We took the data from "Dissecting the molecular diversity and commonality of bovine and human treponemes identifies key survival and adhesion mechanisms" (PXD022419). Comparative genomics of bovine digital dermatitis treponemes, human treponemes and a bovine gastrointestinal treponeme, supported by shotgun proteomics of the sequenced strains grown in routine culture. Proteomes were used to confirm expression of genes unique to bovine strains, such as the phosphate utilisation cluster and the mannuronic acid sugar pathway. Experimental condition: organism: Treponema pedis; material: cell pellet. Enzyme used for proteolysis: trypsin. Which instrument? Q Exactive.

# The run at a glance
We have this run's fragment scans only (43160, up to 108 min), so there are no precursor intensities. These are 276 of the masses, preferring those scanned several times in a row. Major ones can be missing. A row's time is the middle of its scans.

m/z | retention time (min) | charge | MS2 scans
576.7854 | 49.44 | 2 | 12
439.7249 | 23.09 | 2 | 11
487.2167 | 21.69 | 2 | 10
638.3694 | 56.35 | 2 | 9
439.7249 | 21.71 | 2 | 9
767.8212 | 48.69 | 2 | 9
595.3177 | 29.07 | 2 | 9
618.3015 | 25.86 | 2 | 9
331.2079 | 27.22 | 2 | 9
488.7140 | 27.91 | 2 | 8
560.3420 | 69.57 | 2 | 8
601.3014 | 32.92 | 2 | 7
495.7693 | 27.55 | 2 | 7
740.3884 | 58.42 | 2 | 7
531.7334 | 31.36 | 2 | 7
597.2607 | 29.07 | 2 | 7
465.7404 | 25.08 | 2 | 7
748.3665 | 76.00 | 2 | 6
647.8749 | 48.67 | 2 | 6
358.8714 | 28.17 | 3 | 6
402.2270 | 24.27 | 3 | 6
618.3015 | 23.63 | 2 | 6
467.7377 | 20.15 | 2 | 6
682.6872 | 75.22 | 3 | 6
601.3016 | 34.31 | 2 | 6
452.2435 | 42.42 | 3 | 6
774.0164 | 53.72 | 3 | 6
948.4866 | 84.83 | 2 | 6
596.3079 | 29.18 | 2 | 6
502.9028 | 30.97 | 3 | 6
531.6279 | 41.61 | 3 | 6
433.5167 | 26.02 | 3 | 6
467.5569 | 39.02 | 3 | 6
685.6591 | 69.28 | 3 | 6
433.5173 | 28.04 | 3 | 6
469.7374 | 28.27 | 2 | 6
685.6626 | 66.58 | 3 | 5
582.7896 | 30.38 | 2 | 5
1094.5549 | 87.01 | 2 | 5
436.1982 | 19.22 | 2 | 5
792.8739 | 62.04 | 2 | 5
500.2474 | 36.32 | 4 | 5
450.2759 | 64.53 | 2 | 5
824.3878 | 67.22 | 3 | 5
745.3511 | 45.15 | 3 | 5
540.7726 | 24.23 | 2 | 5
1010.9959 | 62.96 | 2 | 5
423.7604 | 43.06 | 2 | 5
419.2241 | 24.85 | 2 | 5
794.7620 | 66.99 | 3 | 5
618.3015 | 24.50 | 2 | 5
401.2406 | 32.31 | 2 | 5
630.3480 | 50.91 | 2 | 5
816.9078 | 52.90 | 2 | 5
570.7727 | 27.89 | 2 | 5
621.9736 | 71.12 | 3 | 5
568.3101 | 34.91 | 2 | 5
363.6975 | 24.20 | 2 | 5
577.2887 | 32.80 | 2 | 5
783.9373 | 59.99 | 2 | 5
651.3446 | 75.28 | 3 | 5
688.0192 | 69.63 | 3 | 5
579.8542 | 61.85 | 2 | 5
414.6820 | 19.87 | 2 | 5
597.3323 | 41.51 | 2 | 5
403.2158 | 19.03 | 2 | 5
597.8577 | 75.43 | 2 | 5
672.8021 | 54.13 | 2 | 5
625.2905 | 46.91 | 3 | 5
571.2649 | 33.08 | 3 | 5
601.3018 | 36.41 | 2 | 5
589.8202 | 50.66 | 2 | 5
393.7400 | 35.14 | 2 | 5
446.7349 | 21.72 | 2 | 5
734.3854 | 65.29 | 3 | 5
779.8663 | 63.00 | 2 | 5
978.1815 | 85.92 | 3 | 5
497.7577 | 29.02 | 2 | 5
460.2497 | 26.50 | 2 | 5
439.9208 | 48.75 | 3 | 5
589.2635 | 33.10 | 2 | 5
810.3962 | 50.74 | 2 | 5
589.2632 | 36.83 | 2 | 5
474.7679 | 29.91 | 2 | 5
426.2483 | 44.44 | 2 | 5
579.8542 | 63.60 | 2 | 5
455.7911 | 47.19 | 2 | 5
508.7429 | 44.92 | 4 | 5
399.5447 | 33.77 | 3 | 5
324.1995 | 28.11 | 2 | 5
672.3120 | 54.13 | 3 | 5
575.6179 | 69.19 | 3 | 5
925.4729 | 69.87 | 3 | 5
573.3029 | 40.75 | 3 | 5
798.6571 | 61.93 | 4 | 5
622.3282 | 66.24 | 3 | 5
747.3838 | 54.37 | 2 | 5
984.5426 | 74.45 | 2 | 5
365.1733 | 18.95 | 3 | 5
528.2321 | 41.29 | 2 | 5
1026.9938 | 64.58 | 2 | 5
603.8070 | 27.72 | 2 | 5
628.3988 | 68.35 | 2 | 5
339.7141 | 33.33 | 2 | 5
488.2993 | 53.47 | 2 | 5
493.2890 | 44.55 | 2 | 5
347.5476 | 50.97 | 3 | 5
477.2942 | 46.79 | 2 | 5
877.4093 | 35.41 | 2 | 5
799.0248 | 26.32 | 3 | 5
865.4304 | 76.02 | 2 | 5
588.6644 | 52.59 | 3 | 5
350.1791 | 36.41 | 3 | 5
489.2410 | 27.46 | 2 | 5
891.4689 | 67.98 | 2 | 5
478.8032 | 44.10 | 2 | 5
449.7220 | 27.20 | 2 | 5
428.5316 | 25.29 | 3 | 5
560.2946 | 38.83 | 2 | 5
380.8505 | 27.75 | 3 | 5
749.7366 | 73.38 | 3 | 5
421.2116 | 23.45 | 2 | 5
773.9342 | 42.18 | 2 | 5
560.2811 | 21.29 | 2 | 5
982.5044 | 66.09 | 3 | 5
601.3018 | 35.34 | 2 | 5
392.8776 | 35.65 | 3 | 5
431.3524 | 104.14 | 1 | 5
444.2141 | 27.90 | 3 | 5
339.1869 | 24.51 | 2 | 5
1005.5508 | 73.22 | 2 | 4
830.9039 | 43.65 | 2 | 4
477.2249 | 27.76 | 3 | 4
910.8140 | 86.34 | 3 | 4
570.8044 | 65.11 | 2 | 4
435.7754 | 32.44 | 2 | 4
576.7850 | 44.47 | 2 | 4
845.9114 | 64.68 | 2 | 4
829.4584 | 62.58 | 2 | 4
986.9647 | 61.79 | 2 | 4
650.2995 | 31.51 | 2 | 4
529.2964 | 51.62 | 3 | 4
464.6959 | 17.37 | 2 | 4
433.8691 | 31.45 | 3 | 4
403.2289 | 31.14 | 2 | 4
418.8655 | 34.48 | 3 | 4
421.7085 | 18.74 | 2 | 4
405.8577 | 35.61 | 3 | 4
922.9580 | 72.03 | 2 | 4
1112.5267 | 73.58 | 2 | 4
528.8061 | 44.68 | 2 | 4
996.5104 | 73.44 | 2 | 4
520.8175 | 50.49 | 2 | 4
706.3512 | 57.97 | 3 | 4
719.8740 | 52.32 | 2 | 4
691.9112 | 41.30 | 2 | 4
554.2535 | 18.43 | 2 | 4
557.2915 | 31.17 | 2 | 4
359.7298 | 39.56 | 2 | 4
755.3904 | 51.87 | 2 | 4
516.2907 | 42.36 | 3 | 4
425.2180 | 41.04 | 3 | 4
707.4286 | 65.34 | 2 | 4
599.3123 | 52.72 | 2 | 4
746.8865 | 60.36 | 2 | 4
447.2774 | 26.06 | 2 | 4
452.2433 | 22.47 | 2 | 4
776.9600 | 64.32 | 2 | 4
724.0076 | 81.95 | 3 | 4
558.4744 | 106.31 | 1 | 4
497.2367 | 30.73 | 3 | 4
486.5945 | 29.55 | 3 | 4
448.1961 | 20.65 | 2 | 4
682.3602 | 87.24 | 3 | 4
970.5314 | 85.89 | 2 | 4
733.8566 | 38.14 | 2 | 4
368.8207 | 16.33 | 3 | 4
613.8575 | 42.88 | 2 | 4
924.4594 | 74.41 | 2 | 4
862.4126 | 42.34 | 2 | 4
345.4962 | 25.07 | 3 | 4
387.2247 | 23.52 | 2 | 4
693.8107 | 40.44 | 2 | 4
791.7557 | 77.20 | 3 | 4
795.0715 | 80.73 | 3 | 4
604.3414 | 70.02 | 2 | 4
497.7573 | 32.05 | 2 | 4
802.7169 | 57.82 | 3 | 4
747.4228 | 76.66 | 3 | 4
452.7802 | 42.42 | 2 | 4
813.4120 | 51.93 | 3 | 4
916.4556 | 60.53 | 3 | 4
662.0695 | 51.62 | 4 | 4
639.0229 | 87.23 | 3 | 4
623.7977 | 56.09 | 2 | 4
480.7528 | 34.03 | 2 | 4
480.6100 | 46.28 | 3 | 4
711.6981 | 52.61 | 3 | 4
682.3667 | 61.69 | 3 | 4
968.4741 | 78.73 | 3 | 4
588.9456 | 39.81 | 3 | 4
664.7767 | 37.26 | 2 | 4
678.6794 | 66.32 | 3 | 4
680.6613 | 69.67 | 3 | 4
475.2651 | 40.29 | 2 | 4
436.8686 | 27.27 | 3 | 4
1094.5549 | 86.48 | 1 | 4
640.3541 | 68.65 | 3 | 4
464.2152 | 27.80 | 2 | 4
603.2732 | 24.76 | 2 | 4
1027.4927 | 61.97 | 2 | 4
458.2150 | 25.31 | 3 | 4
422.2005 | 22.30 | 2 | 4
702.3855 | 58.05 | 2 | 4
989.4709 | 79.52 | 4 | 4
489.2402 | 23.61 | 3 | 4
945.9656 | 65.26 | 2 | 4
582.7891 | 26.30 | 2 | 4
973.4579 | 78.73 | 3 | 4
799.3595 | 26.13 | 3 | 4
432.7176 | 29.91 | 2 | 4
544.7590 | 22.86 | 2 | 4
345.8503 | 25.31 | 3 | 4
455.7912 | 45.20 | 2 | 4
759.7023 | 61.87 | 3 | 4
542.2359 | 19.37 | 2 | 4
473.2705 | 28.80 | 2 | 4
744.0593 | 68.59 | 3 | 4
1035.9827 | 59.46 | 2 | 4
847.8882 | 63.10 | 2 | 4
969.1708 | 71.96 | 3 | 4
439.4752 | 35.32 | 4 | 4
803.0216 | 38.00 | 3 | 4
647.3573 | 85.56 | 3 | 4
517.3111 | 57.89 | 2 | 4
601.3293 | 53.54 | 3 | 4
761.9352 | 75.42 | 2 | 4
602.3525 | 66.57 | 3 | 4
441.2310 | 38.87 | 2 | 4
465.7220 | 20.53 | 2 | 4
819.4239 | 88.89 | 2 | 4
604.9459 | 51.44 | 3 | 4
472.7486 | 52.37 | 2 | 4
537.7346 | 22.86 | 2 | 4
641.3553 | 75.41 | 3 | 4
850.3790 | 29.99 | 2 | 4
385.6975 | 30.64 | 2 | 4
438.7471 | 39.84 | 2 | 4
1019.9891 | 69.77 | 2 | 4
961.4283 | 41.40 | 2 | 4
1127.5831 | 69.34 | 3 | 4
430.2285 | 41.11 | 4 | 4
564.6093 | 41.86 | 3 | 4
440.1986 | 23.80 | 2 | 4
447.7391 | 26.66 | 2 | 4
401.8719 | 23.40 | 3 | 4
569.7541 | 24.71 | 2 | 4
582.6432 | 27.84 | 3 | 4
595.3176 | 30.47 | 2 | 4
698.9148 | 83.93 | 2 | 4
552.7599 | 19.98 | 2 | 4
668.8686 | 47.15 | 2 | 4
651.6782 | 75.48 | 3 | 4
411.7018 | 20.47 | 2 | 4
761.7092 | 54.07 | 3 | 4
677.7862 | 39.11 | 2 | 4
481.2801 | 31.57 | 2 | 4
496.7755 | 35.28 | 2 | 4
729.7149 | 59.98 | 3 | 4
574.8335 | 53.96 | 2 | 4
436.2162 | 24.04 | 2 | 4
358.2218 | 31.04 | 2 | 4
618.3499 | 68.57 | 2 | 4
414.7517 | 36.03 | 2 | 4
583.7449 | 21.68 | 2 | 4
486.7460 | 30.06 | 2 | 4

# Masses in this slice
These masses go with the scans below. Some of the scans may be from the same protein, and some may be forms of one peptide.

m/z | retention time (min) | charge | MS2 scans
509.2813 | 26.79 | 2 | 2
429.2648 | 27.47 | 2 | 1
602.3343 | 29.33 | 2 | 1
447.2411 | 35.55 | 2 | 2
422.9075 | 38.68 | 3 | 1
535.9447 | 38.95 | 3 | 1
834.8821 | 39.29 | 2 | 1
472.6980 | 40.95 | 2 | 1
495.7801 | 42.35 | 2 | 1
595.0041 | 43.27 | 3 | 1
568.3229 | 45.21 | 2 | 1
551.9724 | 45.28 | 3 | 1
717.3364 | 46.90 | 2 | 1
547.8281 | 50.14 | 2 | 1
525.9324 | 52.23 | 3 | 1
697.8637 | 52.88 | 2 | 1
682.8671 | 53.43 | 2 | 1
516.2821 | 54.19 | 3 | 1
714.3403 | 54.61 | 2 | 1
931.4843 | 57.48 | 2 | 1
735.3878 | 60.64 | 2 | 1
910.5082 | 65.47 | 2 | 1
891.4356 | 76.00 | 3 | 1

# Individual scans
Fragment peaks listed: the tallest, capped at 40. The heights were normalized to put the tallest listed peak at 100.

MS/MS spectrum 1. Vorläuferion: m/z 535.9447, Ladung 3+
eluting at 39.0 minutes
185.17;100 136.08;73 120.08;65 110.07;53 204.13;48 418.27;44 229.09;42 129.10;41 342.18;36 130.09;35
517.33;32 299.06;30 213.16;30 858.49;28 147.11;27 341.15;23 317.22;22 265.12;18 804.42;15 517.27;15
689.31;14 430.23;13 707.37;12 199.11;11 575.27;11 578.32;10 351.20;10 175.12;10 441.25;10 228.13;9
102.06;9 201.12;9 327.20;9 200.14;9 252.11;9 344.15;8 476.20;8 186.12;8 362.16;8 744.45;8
Interpretation: SHHNVGGLPENIGFK
ID confidence: very strong
Assigned peaks: immonium E 102.06; immonium H 110.07; immonium F 120.08; y1-H2O 129.10; y1-NH3 130.09; y1 147.11; int(GGL) 228.13; int(VGGL) 327.20; int(PEN) 341.15; b3-H2O 344.15; y3 351.20; b3 362.16; b4 476.20; b5 575.27; y5 578.32; b7 689.31; y6 707.37; y7 804.42

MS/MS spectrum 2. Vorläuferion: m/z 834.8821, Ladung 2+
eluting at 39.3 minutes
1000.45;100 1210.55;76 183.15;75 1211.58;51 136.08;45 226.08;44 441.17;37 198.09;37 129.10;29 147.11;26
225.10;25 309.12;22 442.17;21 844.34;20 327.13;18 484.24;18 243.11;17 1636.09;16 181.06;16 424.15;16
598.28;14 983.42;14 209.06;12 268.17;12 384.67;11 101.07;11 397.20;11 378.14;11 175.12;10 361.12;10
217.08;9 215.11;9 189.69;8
Interpretation: QNTDPIGVDMNSSYK
ID confidence: very strong
Assigned peaks: a1 101.07; y1-H2O 129.10; immonium Y 136.08; y1 147.11; a2 215.11; int(TD) 217.08; b2-H2O 225.10; b2-NH3 226.08; b2 243.11; int(PIG) 268.17; b3-NH3 327.13; int(DMN) 361.12; y3 397.20; b4-H2O 441.17; b4-NH3 442.17; y4 484.24; y5 598.28; y7 844.34; y9-NH3 983.42; y9 1000.45; y11 1210.55

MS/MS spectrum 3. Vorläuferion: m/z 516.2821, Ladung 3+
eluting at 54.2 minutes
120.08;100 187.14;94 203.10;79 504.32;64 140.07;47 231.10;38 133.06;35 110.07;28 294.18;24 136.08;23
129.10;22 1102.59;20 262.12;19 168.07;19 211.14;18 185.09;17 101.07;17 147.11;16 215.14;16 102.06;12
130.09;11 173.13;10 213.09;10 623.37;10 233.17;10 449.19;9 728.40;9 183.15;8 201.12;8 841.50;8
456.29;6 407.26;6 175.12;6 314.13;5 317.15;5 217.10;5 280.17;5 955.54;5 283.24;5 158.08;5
Interpretation: TETIFNLSHPLFK
ID confidence: very strong
Assigned peaks: immonium E 102.06; immonium H 110.07; immonium F 120.08; y1-H2O 129.10; y1-NH3 130.09; y1 147.11; int(LS-CO) 173.13; int(PL-CO) 183.15; int(TI-CO) 187.14; int(LS) 201.12; a2 203.10; int(PL) 211.14; b2-H2O 213.09; int(TI) 215.14; b2 231.10; int(FN) 262.12; y2 294.18; b3-H2O 314.13; y3 407.26; y4 504.32; y6 728.40; y7 841.50; y8 955.54

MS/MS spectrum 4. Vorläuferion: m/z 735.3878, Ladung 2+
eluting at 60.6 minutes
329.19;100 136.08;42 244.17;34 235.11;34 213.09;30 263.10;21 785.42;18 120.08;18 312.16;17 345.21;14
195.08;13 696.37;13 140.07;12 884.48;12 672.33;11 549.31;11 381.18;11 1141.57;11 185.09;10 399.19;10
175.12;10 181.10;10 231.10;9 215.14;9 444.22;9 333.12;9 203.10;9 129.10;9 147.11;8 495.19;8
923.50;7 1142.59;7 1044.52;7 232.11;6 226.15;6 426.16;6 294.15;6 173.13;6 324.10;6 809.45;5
Interpretation: ELSQYFAVLTGNK
ID confidence: weak
Assigned peaks: immonium F 120.08; y1-H2O 129.10; immonium Y 136.08; y1 147.11; a2 215.14; b3-H2O 312.16
Likely co-fragmented peptide: DFYC[Carbamidomethyl]VILDDPGR, charge 2, m/z 735.34; its peaks: y1 175.12; b2 263.10; y3 329.19; b3 426.16; y4 444.22; y6 672.33; y7 785.42; y9 1044.52

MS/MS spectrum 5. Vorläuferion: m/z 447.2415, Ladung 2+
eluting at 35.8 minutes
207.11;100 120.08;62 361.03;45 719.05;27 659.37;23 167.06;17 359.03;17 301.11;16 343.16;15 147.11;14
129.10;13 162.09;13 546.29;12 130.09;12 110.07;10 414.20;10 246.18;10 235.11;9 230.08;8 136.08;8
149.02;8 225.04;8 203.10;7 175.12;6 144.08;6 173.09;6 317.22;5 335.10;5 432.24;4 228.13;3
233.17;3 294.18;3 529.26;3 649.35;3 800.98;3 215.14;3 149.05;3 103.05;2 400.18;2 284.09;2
Interpretation: SFLNDAVK
ID confidence: very strong
Assigned peaks: immonium F 120.08; y1-H2O 129.10; y1-NH3 130.09; y1 147.11; a2 207.11; int(LN) 228.13; int(ND) 230.08; b2 235.11; y2 246.18; int(NDA) 301.11; y3 317.22; int(LND) 343.16; int(NDAV) 400.18; int(LNDA) 414.20; y4 432.24; y5-NH3 529.26; y5 546.29; y6 659.37

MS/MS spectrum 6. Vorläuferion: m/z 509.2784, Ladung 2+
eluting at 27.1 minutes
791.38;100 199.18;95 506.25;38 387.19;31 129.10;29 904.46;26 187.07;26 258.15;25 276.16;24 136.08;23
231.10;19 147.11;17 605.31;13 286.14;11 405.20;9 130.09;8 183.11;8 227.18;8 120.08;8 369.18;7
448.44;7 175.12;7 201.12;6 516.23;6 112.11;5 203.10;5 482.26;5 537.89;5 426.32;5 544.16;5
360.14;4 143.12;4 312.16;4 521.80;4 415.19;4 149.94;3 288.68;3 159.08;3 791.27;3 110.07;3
Interpretation: IIGEVTEEK
ID confidence: very strong
Assigned peaks: y1-H2O 129.10; y1-NH3 130.09; y1 147.11; int(GE-CO) 159.08; int(VT-H2O) 183.11; int(GE) 187.07; a2 199.18; int(VT) 201.12; int(TE-CO) 203.10; b2 227.18; int(TE) 231.10; y2-H2O 258.15; y2 276.16; int(GEV) 286.14; int(TEE) 360.14; y3-H2O 387.19; y3 405.20; y4 506.25; y5 605.31; y7 791.38; y8 904.46

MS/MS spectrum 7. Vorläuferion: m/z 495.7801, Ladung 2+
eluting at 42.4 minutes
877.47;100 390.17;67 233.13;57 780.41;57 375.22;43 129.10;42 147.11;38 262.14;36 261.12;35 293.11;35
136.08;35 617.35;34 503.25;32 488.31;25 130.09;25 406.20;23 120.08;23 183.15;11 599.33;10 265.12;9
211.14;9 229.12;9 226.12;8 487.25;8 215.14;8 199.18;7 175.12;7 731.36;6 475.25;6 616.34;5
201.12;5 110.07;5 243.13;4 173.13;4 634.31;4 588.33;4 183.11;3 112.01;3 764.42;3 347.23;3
Interpretation: IPYEILDK
ID confidence: very strong
Assigned peaks: y1-H2O 129.10; y1-NH3 130.09; immonium Y 136.08; y1 147.11; a2 183.15; int(LD-CO) 201.12; b2 211.14; int(EI-CO) 215.14; int(LD) 229.12; int(PY-CO) 233.13; int(EI) 243.13; int(PY) 261.12; y2 262.14; int(YE-CO) 265.12; int(YE) 293.11; y3 375.22; int(PYE) 390.17; int(YEI) 406.20; a4 475.25; y4 488.31; b4 503.25; b5 616.34; y5 617.35; int(PYEILD) 731.36; y6 780.41; y7 877.47

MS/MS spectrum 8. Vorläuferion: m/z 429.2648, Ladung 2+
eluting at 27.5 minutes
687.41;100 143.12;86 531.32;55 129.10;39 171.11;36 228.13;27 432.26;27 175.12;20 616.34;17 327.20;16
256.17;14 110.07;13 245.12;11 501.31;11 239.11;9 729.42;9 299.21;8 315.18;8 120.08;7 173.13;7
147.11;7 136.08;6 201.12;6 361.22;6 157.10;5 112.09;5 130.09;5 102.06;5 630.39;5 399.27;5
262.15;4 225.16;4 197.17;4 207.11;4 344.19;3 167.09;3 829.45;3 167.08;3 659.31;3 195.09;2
Interpretation: AVGVVAVSR
ID confidence: very strong
Assigned peaks: immonium R-NH3 112.09; int(VG-CO) 129.10; a2 143.12; int(VG) 157.10; b2 171.11; y1 175.12; b3 228.13; y2-NH3 245.12; int(VGV) 256.17; y2 262.15; a4 299.21; b4 327.20; y3-NH3 344.19; y3 361.22; y4 432.26; y5 531.32; y6 630.39; y7 687.41

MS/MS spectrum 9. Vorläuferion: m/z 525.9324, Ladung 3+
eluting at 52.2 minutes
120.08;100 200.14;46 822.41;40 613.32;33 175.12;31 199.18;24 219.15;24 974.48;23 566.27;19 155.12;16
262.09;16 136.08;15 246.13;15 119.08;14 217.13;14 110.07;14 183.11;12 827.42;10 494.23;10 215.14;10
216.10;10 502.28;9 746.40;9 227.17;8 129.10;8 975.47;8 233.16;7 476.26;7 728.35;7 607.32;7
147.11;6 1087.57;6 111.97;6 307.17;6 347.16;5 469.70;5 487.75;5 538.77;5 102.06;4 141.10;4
Interpretation: NLTC[Carbamidomethyl]IFVDHGLMR
ID confidence: very strong
Assigned peaks: immonium H 110.07; immonium F 120.08; y1 175.12; a2 200.14; int(LT) 215.14; int(TC[Carbamidomethyl]) 262.09; y5++ 307.17; y4 476.26; y8++ 487.75; y5 613.32; y6 728.35; y7 827.42; y8 974.48; y9 1087.57

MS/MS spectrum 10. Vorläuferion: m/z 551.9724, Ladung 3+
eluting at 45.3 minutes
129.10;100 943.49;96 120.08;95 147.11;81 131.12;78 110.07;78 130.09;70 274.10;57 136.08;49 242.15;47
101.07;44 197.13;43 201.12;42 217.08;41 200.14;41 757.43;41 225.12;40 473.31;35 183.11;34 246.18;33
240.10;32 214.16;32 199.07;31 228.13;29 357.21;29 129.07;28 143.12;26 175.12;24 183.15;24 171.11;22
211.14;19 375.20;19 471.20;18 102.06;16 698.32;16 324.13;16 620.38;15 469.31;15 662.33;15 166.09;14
Interpretation: IQQLDIGEHFVQVK
ID confidence: very strong
Assigned peaks: immonium Q 101.07; immonium E 102.06; immonium H 110.07; immonium F 120.08; y1-H2O 129.10; y1-NH3 130.09; int(IG-CO) 143.12; y1 147.11; int(IG) 171.11; int(VQ-CO) 200.14; a2 214.16; b2-NH3 225.12; int(VQ) 228.13; b2 242.15; y2 246.18; int(GEH) 324.13; y3-NH3 357.21; int(FVQ) 375.20; int(GEHF) 471.20; y4 473.31; y5 620.38; y6 757.43; y8 943.49

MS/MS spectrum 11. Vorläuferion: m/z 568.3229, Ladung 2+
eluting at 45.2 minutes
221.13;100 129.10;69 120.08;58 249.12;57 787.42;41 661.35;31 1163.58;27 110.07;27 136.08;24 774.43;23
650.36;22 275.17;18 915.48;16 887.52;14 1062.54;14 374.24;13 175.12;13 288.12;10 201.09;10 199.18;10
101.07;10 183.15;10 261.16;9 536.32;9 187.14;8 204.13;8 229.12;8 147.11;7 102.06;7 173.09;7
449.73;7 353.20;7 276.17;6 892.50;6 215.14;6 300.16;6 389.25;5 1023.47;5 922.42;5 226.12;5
Interpretation: TFIITADVAGK
ID confidence: very strong
Assigned peaks: immonium F 120.08; y1-H2O 129.10; y1 147.11; int(TA) 173.09; int(IT-CO) 187.14; y2 204.13; int(IT) 215.14; a2 221.13; b2 249.12; int(FI) 261.16; y3 275.17; int(TAD) 288.12; y4 374.24; y7 661.35; y8 774.43; y9 887.52

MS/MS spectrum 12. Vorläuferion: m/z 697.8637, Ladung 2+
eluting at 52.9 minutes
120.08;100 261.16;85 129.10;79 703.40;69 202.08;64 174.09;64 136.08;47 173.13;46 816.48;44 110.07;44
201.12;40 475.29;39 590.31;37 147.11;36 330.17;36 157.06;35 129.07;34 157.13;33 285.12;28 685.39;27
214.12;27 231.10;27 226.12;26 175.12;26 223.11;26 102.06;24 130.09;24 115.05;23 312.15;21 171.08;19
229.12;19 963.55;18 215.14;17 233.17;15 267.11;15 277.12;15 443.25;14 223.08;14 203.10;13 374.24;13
Interpretation: NSTEFILDTLNK
ID confidence: very strong
Assigned peaks: immonium E 102.06; immonium F 120.08; y1-H2O 129.10; y1-NH3 130.09; y1 147.11; a2 174.09; int(LD-CO) 201.12; b2 202.08; int(TE-CO) 203.10; int(TL) 215.14; int(LD) 229.12; int(TE) 231.10; y2 261.16; int(EF) 277.12; b3-H2O 285.12; int(LDT-H2O) 312.15; int(LDT) 330.17; y3 374.24; int(ILDT) 443.25; y4 475.29; y5 590.31; y6-H2O 685.39; y6 703.40; y7 816.48; y8 963.55

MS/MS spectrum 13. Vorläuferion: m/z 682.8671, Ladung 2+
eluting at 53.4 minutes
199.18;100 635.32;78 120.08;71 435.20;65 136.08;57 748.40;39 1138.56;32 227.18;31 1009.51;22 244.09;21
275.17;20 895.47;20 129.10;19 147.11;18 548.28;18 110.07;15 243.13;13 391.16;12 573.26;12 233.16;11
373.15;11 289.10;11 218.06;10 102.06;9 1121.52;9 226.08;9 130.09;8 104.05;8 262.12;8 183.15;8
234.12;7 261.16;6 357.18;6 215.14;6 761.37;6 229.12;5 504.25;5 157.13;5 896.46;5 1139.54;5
Interpretation: IIENFLSIC[Carbamidomethyl]GAK
ID confidence: very strong
Assigned peaks: immonium E 102.06; immonium F 120.08; y1-H2O 129.10; y1-NH3 130.09; y1 147.11; a2 199.18; int(IE-CO) 215.14; int(C[Carbamidomethyl]G) 218.06; int(EN-H2O) 226.08; b2 227.18; int(FL-CO) 233.16; int(NF-CO) 234.12; int(IE) 243.13; int(EN) 244.09; int(FL) 261.16; int(NF) 262.12; y3 275.17; int(C[Carbamidomethyl]GA) 289.10; int(IEN) 357.18; int(ENF-H2O) 373.15; int(ENF) 391.16; y4 435.20; int(IENF) 504.25; y5 548.28; y6 635.32; y7 748.40; y8 895.47; y9 1009.51; y10-NH3 1121.52; y10 1138.56

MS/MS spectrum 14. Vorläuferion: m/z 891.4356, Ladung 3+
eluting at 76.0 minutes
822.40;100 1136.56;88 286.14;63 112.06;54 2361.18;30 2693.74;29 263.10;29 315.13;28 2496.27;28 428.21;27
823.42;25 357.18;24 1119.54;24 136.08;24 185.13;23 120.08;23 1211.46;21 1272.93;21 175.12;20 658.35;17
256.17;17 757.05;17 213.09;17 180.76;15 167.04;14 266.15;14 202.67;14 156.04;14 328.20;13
Interpretation: GDIAALYTDGMVETVNSLGEQYGIR
ID confidence: strong
Assigned peaks: immonium Y 136.08; y1 175.12; int(IA) 185.13; int(IAA) 256.17; b3 286.14; int(GEQ) 315.13; y3-NH3 328.20; b4 357.18; b5 428.21; y7 822.40; y10-NH3 1119.54; y10 1136.56

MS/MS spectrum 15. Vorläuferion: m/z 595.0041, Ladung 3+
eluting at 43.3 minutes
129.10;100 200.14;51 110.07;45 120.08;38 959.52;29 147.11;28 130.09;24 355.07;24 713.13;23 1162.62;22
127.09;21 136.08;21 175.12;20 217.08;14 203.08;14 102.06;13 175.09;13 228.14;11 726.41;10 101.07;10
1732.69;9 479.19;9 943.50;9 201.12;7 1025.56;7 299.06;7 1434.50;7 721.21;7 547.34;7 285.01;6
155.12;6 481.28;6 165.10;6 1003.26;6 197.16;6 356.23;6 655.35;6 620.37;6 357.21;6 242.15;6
Interpretation: KIQQLDIGEHFVQVK with an M+1 precursor
ID confidence: strong
Assigned peaks: immonium Q 101.07; immonium E 102.06; immonium H 110.07; immonium F 120.08; y1-H2O 129.10; y1-NH3 130.09; y1 147.11; y3-H2O 356.23; y3-NH3 357.21; b4-NH3 481.28; y5 620.37; b11++ 655.35; b6 726.41; y8 943.50; b9 1025.56; b10 1162.62

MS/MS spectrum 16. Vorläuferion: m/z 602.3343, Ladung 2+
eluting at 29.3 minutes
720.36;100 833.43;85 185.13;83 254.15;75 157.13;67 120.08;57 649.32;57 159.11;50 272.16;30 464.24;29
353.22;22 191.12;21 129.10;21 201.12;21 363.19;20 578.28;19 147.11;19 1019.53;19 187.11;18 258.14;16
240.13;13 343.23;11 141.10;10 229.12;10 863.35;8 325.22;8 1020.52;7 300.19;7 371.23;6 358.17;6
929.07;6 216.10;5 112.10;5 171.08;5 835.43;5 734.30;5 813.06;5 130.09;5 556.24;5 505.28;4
Interpretation: LASVIAANTSEK
ID confidence: very strong
Assigned peaks: y1-H2O 129.10; y1-NH3 130.09; y1 147.11; a2 157.13; int(SV-CO) 159.11; b2 185.13; int(SV) 187.11; int(NT) 216.10; b3-H2O 254.15; y2-H2O 258.14; b3 272.16; int(SVI) 300.19; a4 343.23; b4-H2O 353.22; int(AANT) 358.17; y3 363.19; b4 371.23; y4 464.24; y5 578.28; y6 649.32; y7 720.36; y8 833.43; y10 1019.53

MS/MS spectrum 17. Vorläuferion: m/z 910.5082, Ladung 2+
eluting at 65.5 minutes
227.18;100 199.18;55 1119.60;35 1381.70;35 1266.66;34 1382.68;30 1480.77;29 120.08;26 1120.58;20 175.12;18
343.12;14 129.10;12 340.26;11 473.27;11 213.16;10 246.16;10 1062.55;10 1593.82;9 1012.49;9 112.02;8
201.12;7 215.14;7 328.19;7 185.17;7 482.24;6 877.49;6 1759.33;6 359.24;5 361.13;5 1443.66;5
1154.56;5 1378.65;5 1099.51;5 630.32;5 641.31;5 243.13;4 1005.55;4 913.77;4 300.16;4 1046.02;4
Interpretation: ILIVDFGGQYNQLIAR
ID confidence: very strong
Assigned peaks: immonium F 120.08; y1 175.12; int(IV-CO) 185.17; a2 199.18; int(IV) 213.16; b2 227.18; y2 246.16; int(IVD) 328.19; b3 340.26; y3 359.24; y7 877.49; y8 1005.55; y9 1062.55; y10 1119.60; y11 1266.66; y12 1381.70; y13 1480.77; y14 1593.82

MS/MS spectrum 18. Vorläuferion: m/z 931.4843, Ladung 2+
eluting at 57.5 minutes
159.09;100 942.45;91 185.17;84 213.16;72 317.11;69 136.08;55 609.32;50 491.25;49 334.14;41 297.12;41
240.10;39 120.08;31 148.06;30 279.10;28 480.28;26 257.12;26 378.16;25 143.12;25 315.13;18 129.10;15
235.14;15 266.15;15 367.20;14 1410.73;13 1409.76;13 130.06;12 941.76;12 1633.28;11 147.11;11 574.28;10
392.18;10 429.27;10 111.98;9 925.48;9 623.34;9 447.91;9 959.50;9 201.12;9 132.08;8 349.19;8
Interpretation: IVYDITSKPPATIEWE
ID confidence: moderate
Assigned peaks: immonium Y 136.08; y1 148.06; immonium W 159.09; a2 185.17; b2 213.16; int(PPA) 266.15; int(YD) 279.10; y2 334.14; int(PPAT) 367.20; int(VYD) 378.16; int(YDI) 392.18; int(PPATI) 480.28; b4 491.25; int(PPATIE) 609.32; y8 942.45

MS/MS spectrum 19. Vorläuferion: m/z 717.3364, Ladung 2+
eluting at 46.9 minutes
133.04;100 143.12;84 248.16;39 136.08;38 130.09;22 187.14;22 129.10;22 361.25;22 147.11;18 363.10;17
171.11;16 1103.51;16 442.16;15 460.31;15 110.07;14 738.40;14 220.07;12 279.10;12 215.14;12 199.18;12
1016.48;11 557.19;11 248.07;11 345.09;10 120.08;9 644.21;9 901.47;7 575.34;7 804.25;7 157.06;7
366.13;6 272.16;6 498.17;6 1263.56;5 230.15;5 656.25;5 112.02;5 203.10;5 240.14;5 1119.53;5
Interpretation: GIC[Carbamidomethyl]SDYYDVITK
ID confidence: very strong
Assigned peaks: y1-H2O 129.10; y1-NH3 130.09; immonium C(cam) 133.04; immonium Y 136.08; a2 143.12; y1 147.11; b2 171.11; int(IT-CO) 187.14; int(IT) 215.14; int(C[Carbamidomethyl]S-CO) 220.07; y2-H2O 230.15; int(C[Carbamidomethyl]S) 248.07; y2 248.16; int(DY) 279.10; int(C[Carbamidomethyl]SD-H2O) 345.09; y3 361.25; int(C[Carbamidomethyl]SD) 363.10; int(SDY) 366.13; int(DYY) 442.16; y4 460.31; int(DYYD) 557.19; y5 575.34; y6 738.40; y7 901.47; y8 1016.48; y9 1103.51; y10 1263.56

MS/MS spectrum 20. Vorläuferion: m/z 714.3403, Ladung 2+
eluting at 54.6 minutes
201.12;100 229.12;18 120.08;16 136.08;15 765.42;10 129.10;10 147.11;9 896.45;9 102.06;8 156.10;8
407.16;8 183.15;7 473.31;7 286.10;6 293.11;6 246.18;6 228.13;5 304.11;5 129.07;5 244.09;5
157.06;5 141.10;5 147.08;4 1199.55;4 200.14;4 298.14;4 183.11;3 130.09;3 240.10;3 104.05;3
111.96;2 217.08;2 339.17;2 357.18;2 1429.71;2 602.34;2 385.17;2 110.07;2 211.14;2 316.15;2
Interpretation: DISSEMYENIVK
ID confidence: very strong
Assigned peaks: immonium E 102.06; immonium M 104.05; y1-H2O 129.10; y1-NH3 130.09; immonium Y 136.08; y1 147.11; int(NI-CO) 200.14; a2 201.12; int(SE) 217.08; int(NI) 228.13; b2 229.12; int(EN) 244.09; y2 246.18; int(SSE-H2O) 286.10; int(YE) 293.11; b3-H2O 298.14; int(SSE) 304.11; b3 316.15; int(ENI-H2O) 339.17; int(ENI) 357.18; b4-H2O 385.17; int(YEN) 407.16; y4 473.31; y6 765.42; y7 896.45

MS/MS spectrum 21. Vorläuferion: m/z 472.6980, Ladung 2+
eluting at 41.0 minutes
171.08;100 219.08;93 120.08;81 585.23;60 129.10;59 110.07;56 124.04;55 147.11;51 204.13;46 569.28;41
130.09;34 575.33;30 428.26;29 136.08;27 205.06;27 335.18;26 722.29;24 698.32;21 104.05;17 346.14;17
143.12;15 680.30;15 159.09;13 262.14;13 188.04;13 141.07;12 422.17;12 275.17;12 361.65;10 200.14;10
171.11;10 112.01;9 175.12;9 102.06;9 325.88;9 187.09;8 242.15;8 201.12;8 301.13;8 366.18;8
Interpretation: DMESFMGK
ID confidence: very strong
Assigned peaks: immonium E 102.06; immonium M 104.05; immonium F 120.08; y1-H2O 129.10; y1-NH3 130.09; y1 147.11; y2 204.13; a2 219.08; y3 335.18; y5 569.28; y6 698.32

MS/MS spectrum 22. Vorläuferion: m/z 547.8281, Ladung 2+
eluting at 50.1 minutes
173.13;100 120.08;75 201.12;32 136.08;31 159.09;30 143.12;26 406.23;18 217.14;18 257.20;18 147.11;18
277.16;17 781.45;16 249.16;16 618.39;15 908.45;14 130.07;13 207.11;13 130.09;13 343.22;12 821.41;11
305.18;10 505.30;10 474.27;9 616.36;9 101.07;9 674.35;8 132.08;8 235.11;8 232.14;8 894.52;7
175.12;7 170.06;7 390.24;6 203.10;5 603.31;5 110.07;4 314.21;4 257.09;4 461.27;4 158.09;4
Interpretation: SILYLVTSAK
ID confidence: very strong
Assigned peaks: y1-NH3 130.09; immonium Y 136.08; y1 147.11; a2 173.13; b2 201.12; int(LY-CO) 249.16; int(LY) 277.16; y3 305.18; b3 314.21; int(ILY) 390.24; y4 406.23; y5 505.30; y6 618.39; y7 781.45
Likely co-fragmented peptide: WSFAEIEGR, charge 2, m/z 547.77; its peaks: y1 175.12; y2 232.14; y4 474.27; y5 603.31; y6 674.35; y7 821.41; y8 908.45

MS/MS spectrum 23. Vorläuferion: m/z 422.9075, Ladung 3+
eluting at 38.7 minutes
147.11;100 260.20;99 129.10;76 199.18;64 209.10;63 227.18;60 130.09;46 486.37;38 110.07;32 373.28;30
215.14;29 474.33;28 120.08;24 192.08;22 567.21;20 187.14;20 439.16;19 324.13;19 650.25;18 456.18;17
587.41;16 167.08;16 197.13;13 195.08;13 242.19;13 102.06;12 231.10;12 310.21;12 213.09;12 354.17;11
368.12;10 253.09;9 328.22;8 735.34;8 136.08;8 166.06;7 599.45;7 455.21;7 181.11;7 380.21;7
Interpretation: AHDDQTLLIIK
ID confidence: very strong
Assigned peaks: immonium H 110.07; y1-H2O 129.10; y1-NH3 130.09; y1 147.11; a2 181.11; y3++ 187.14; int(TL-H2O) 197.13; int(LL-CO) 199.18; b2 209.10; int(TL) 215.14; int(LL) 227.18; y2-H2O 242.19; int(HD) 253.09; y2 260.20; int(TLL-H2O) 310.21; b3 324.13; int(TLL) 328.22; int(HDD) 368.12; y3 373.28; b4 439.16; y4 486.37; b5 567.21; y5 599.45; b6-H2O 650.25

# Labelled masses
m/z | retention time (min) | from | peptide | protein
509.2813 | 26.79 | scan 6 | IIGEVTEEK | guaA
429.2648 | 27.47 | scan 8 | AVGVVAVSR | Sigma factor regulatory protein (S6A8K5)
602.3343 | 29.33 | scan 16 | LASVIAANTSEK | Sigma factor regulatory protein (S6A8K5)
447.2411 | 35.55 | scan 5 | SFLNDAVK | guaA
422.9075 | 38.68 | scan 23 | AHDDQTLLIIK | Sigma factor regulatory protein (S6A8K5)
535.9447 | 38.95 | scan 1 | SHHNVGGLPENIGFK | guaA
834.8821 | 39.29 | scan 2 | QNTDPIGVDMNSSYK | Sigma factor regulatory protein (S6A8K5)
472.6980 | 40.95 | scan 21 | DMESFMGK | Sigma factor regulatory protein (S6A8K5)
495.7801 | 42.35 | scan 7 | IPYEILDK | guaA
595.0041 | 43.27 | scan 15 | KIQQLDIGEHFVQVK with an M+1 precursor | Sigma factor regulatory protein (S6A8K5)
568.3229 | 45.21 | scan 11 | TFIITADVAGK | Sigma factor regulatory protein (S6A8K5)
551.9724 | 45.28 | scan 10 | IQQLDIGEHFVQVK | Sigma factor regulatory protein (S6A8K5)
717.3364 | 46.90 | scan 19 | GIC[Carbamidomethyl]SDYYDVITK | Sigma factor regulatory protein (S6A8K5)
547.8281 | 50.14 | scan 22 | SILYLVTSAK | Sigma factor regulatory protein (S6A8K5)
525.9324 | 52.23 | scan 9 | NLTC[Carbamidomethyl]IFVDHGLMR | guaA
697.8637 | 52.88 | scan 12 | NSTEFILDTLNK | Sigma factor regulatory protein (S6A8K5)
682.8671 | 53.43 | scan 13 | IIENFLSIC[Carbamidomethyl]GAK | guaA
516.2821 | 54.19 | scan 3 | TETIFNLSHPLFK | guaA
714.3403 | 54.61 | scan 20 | DISSEMYENIVK | Sigma factor regulatory protein (S6A8K5)
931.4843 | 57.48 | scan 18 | IVYDITSKPPATIEWE (uncertain) | guaA, if the peptide is right
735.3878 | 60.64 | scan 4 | ELSQYFAVLTGNK (uncertain) | guaA, if the peptide is right
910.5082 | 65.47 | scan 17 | ILIVDFGGQYNQLIAR | guaA
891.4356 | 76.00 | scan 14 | GDIAALYTDGMVETVNSLGEQYGIR | Sigma factor regulatory protein (S6A8K5)

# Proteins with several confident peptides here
- Scans 1, 3, 5, 6, 7, 9, 13 and 17: 8 peptides of GMP synthase [glutamine-hydrolyzing] (guaA, S5ZS62, Treponema pedis). These scans cover residues 8-23, 109-121, 183-194, 201-208, 243-255, 342-356, 398-406 and 474-481 of its 511 residues. Scans 4 and 18 may belong here too.
- Scans 2, 8, 10, 11, 12, 14, 15, 16, 19, 20, 21, 22 and 23: 13 peptides of Sigma factor regulatory protein (TPE_1494, S6A8K5, Treponema pedis). These scans cover residues 145-156, 267-275, 337-363, 367-377, 390-411, 462-476, 485-509, 511-522, 533-540 and 543-553 of its 555 residues.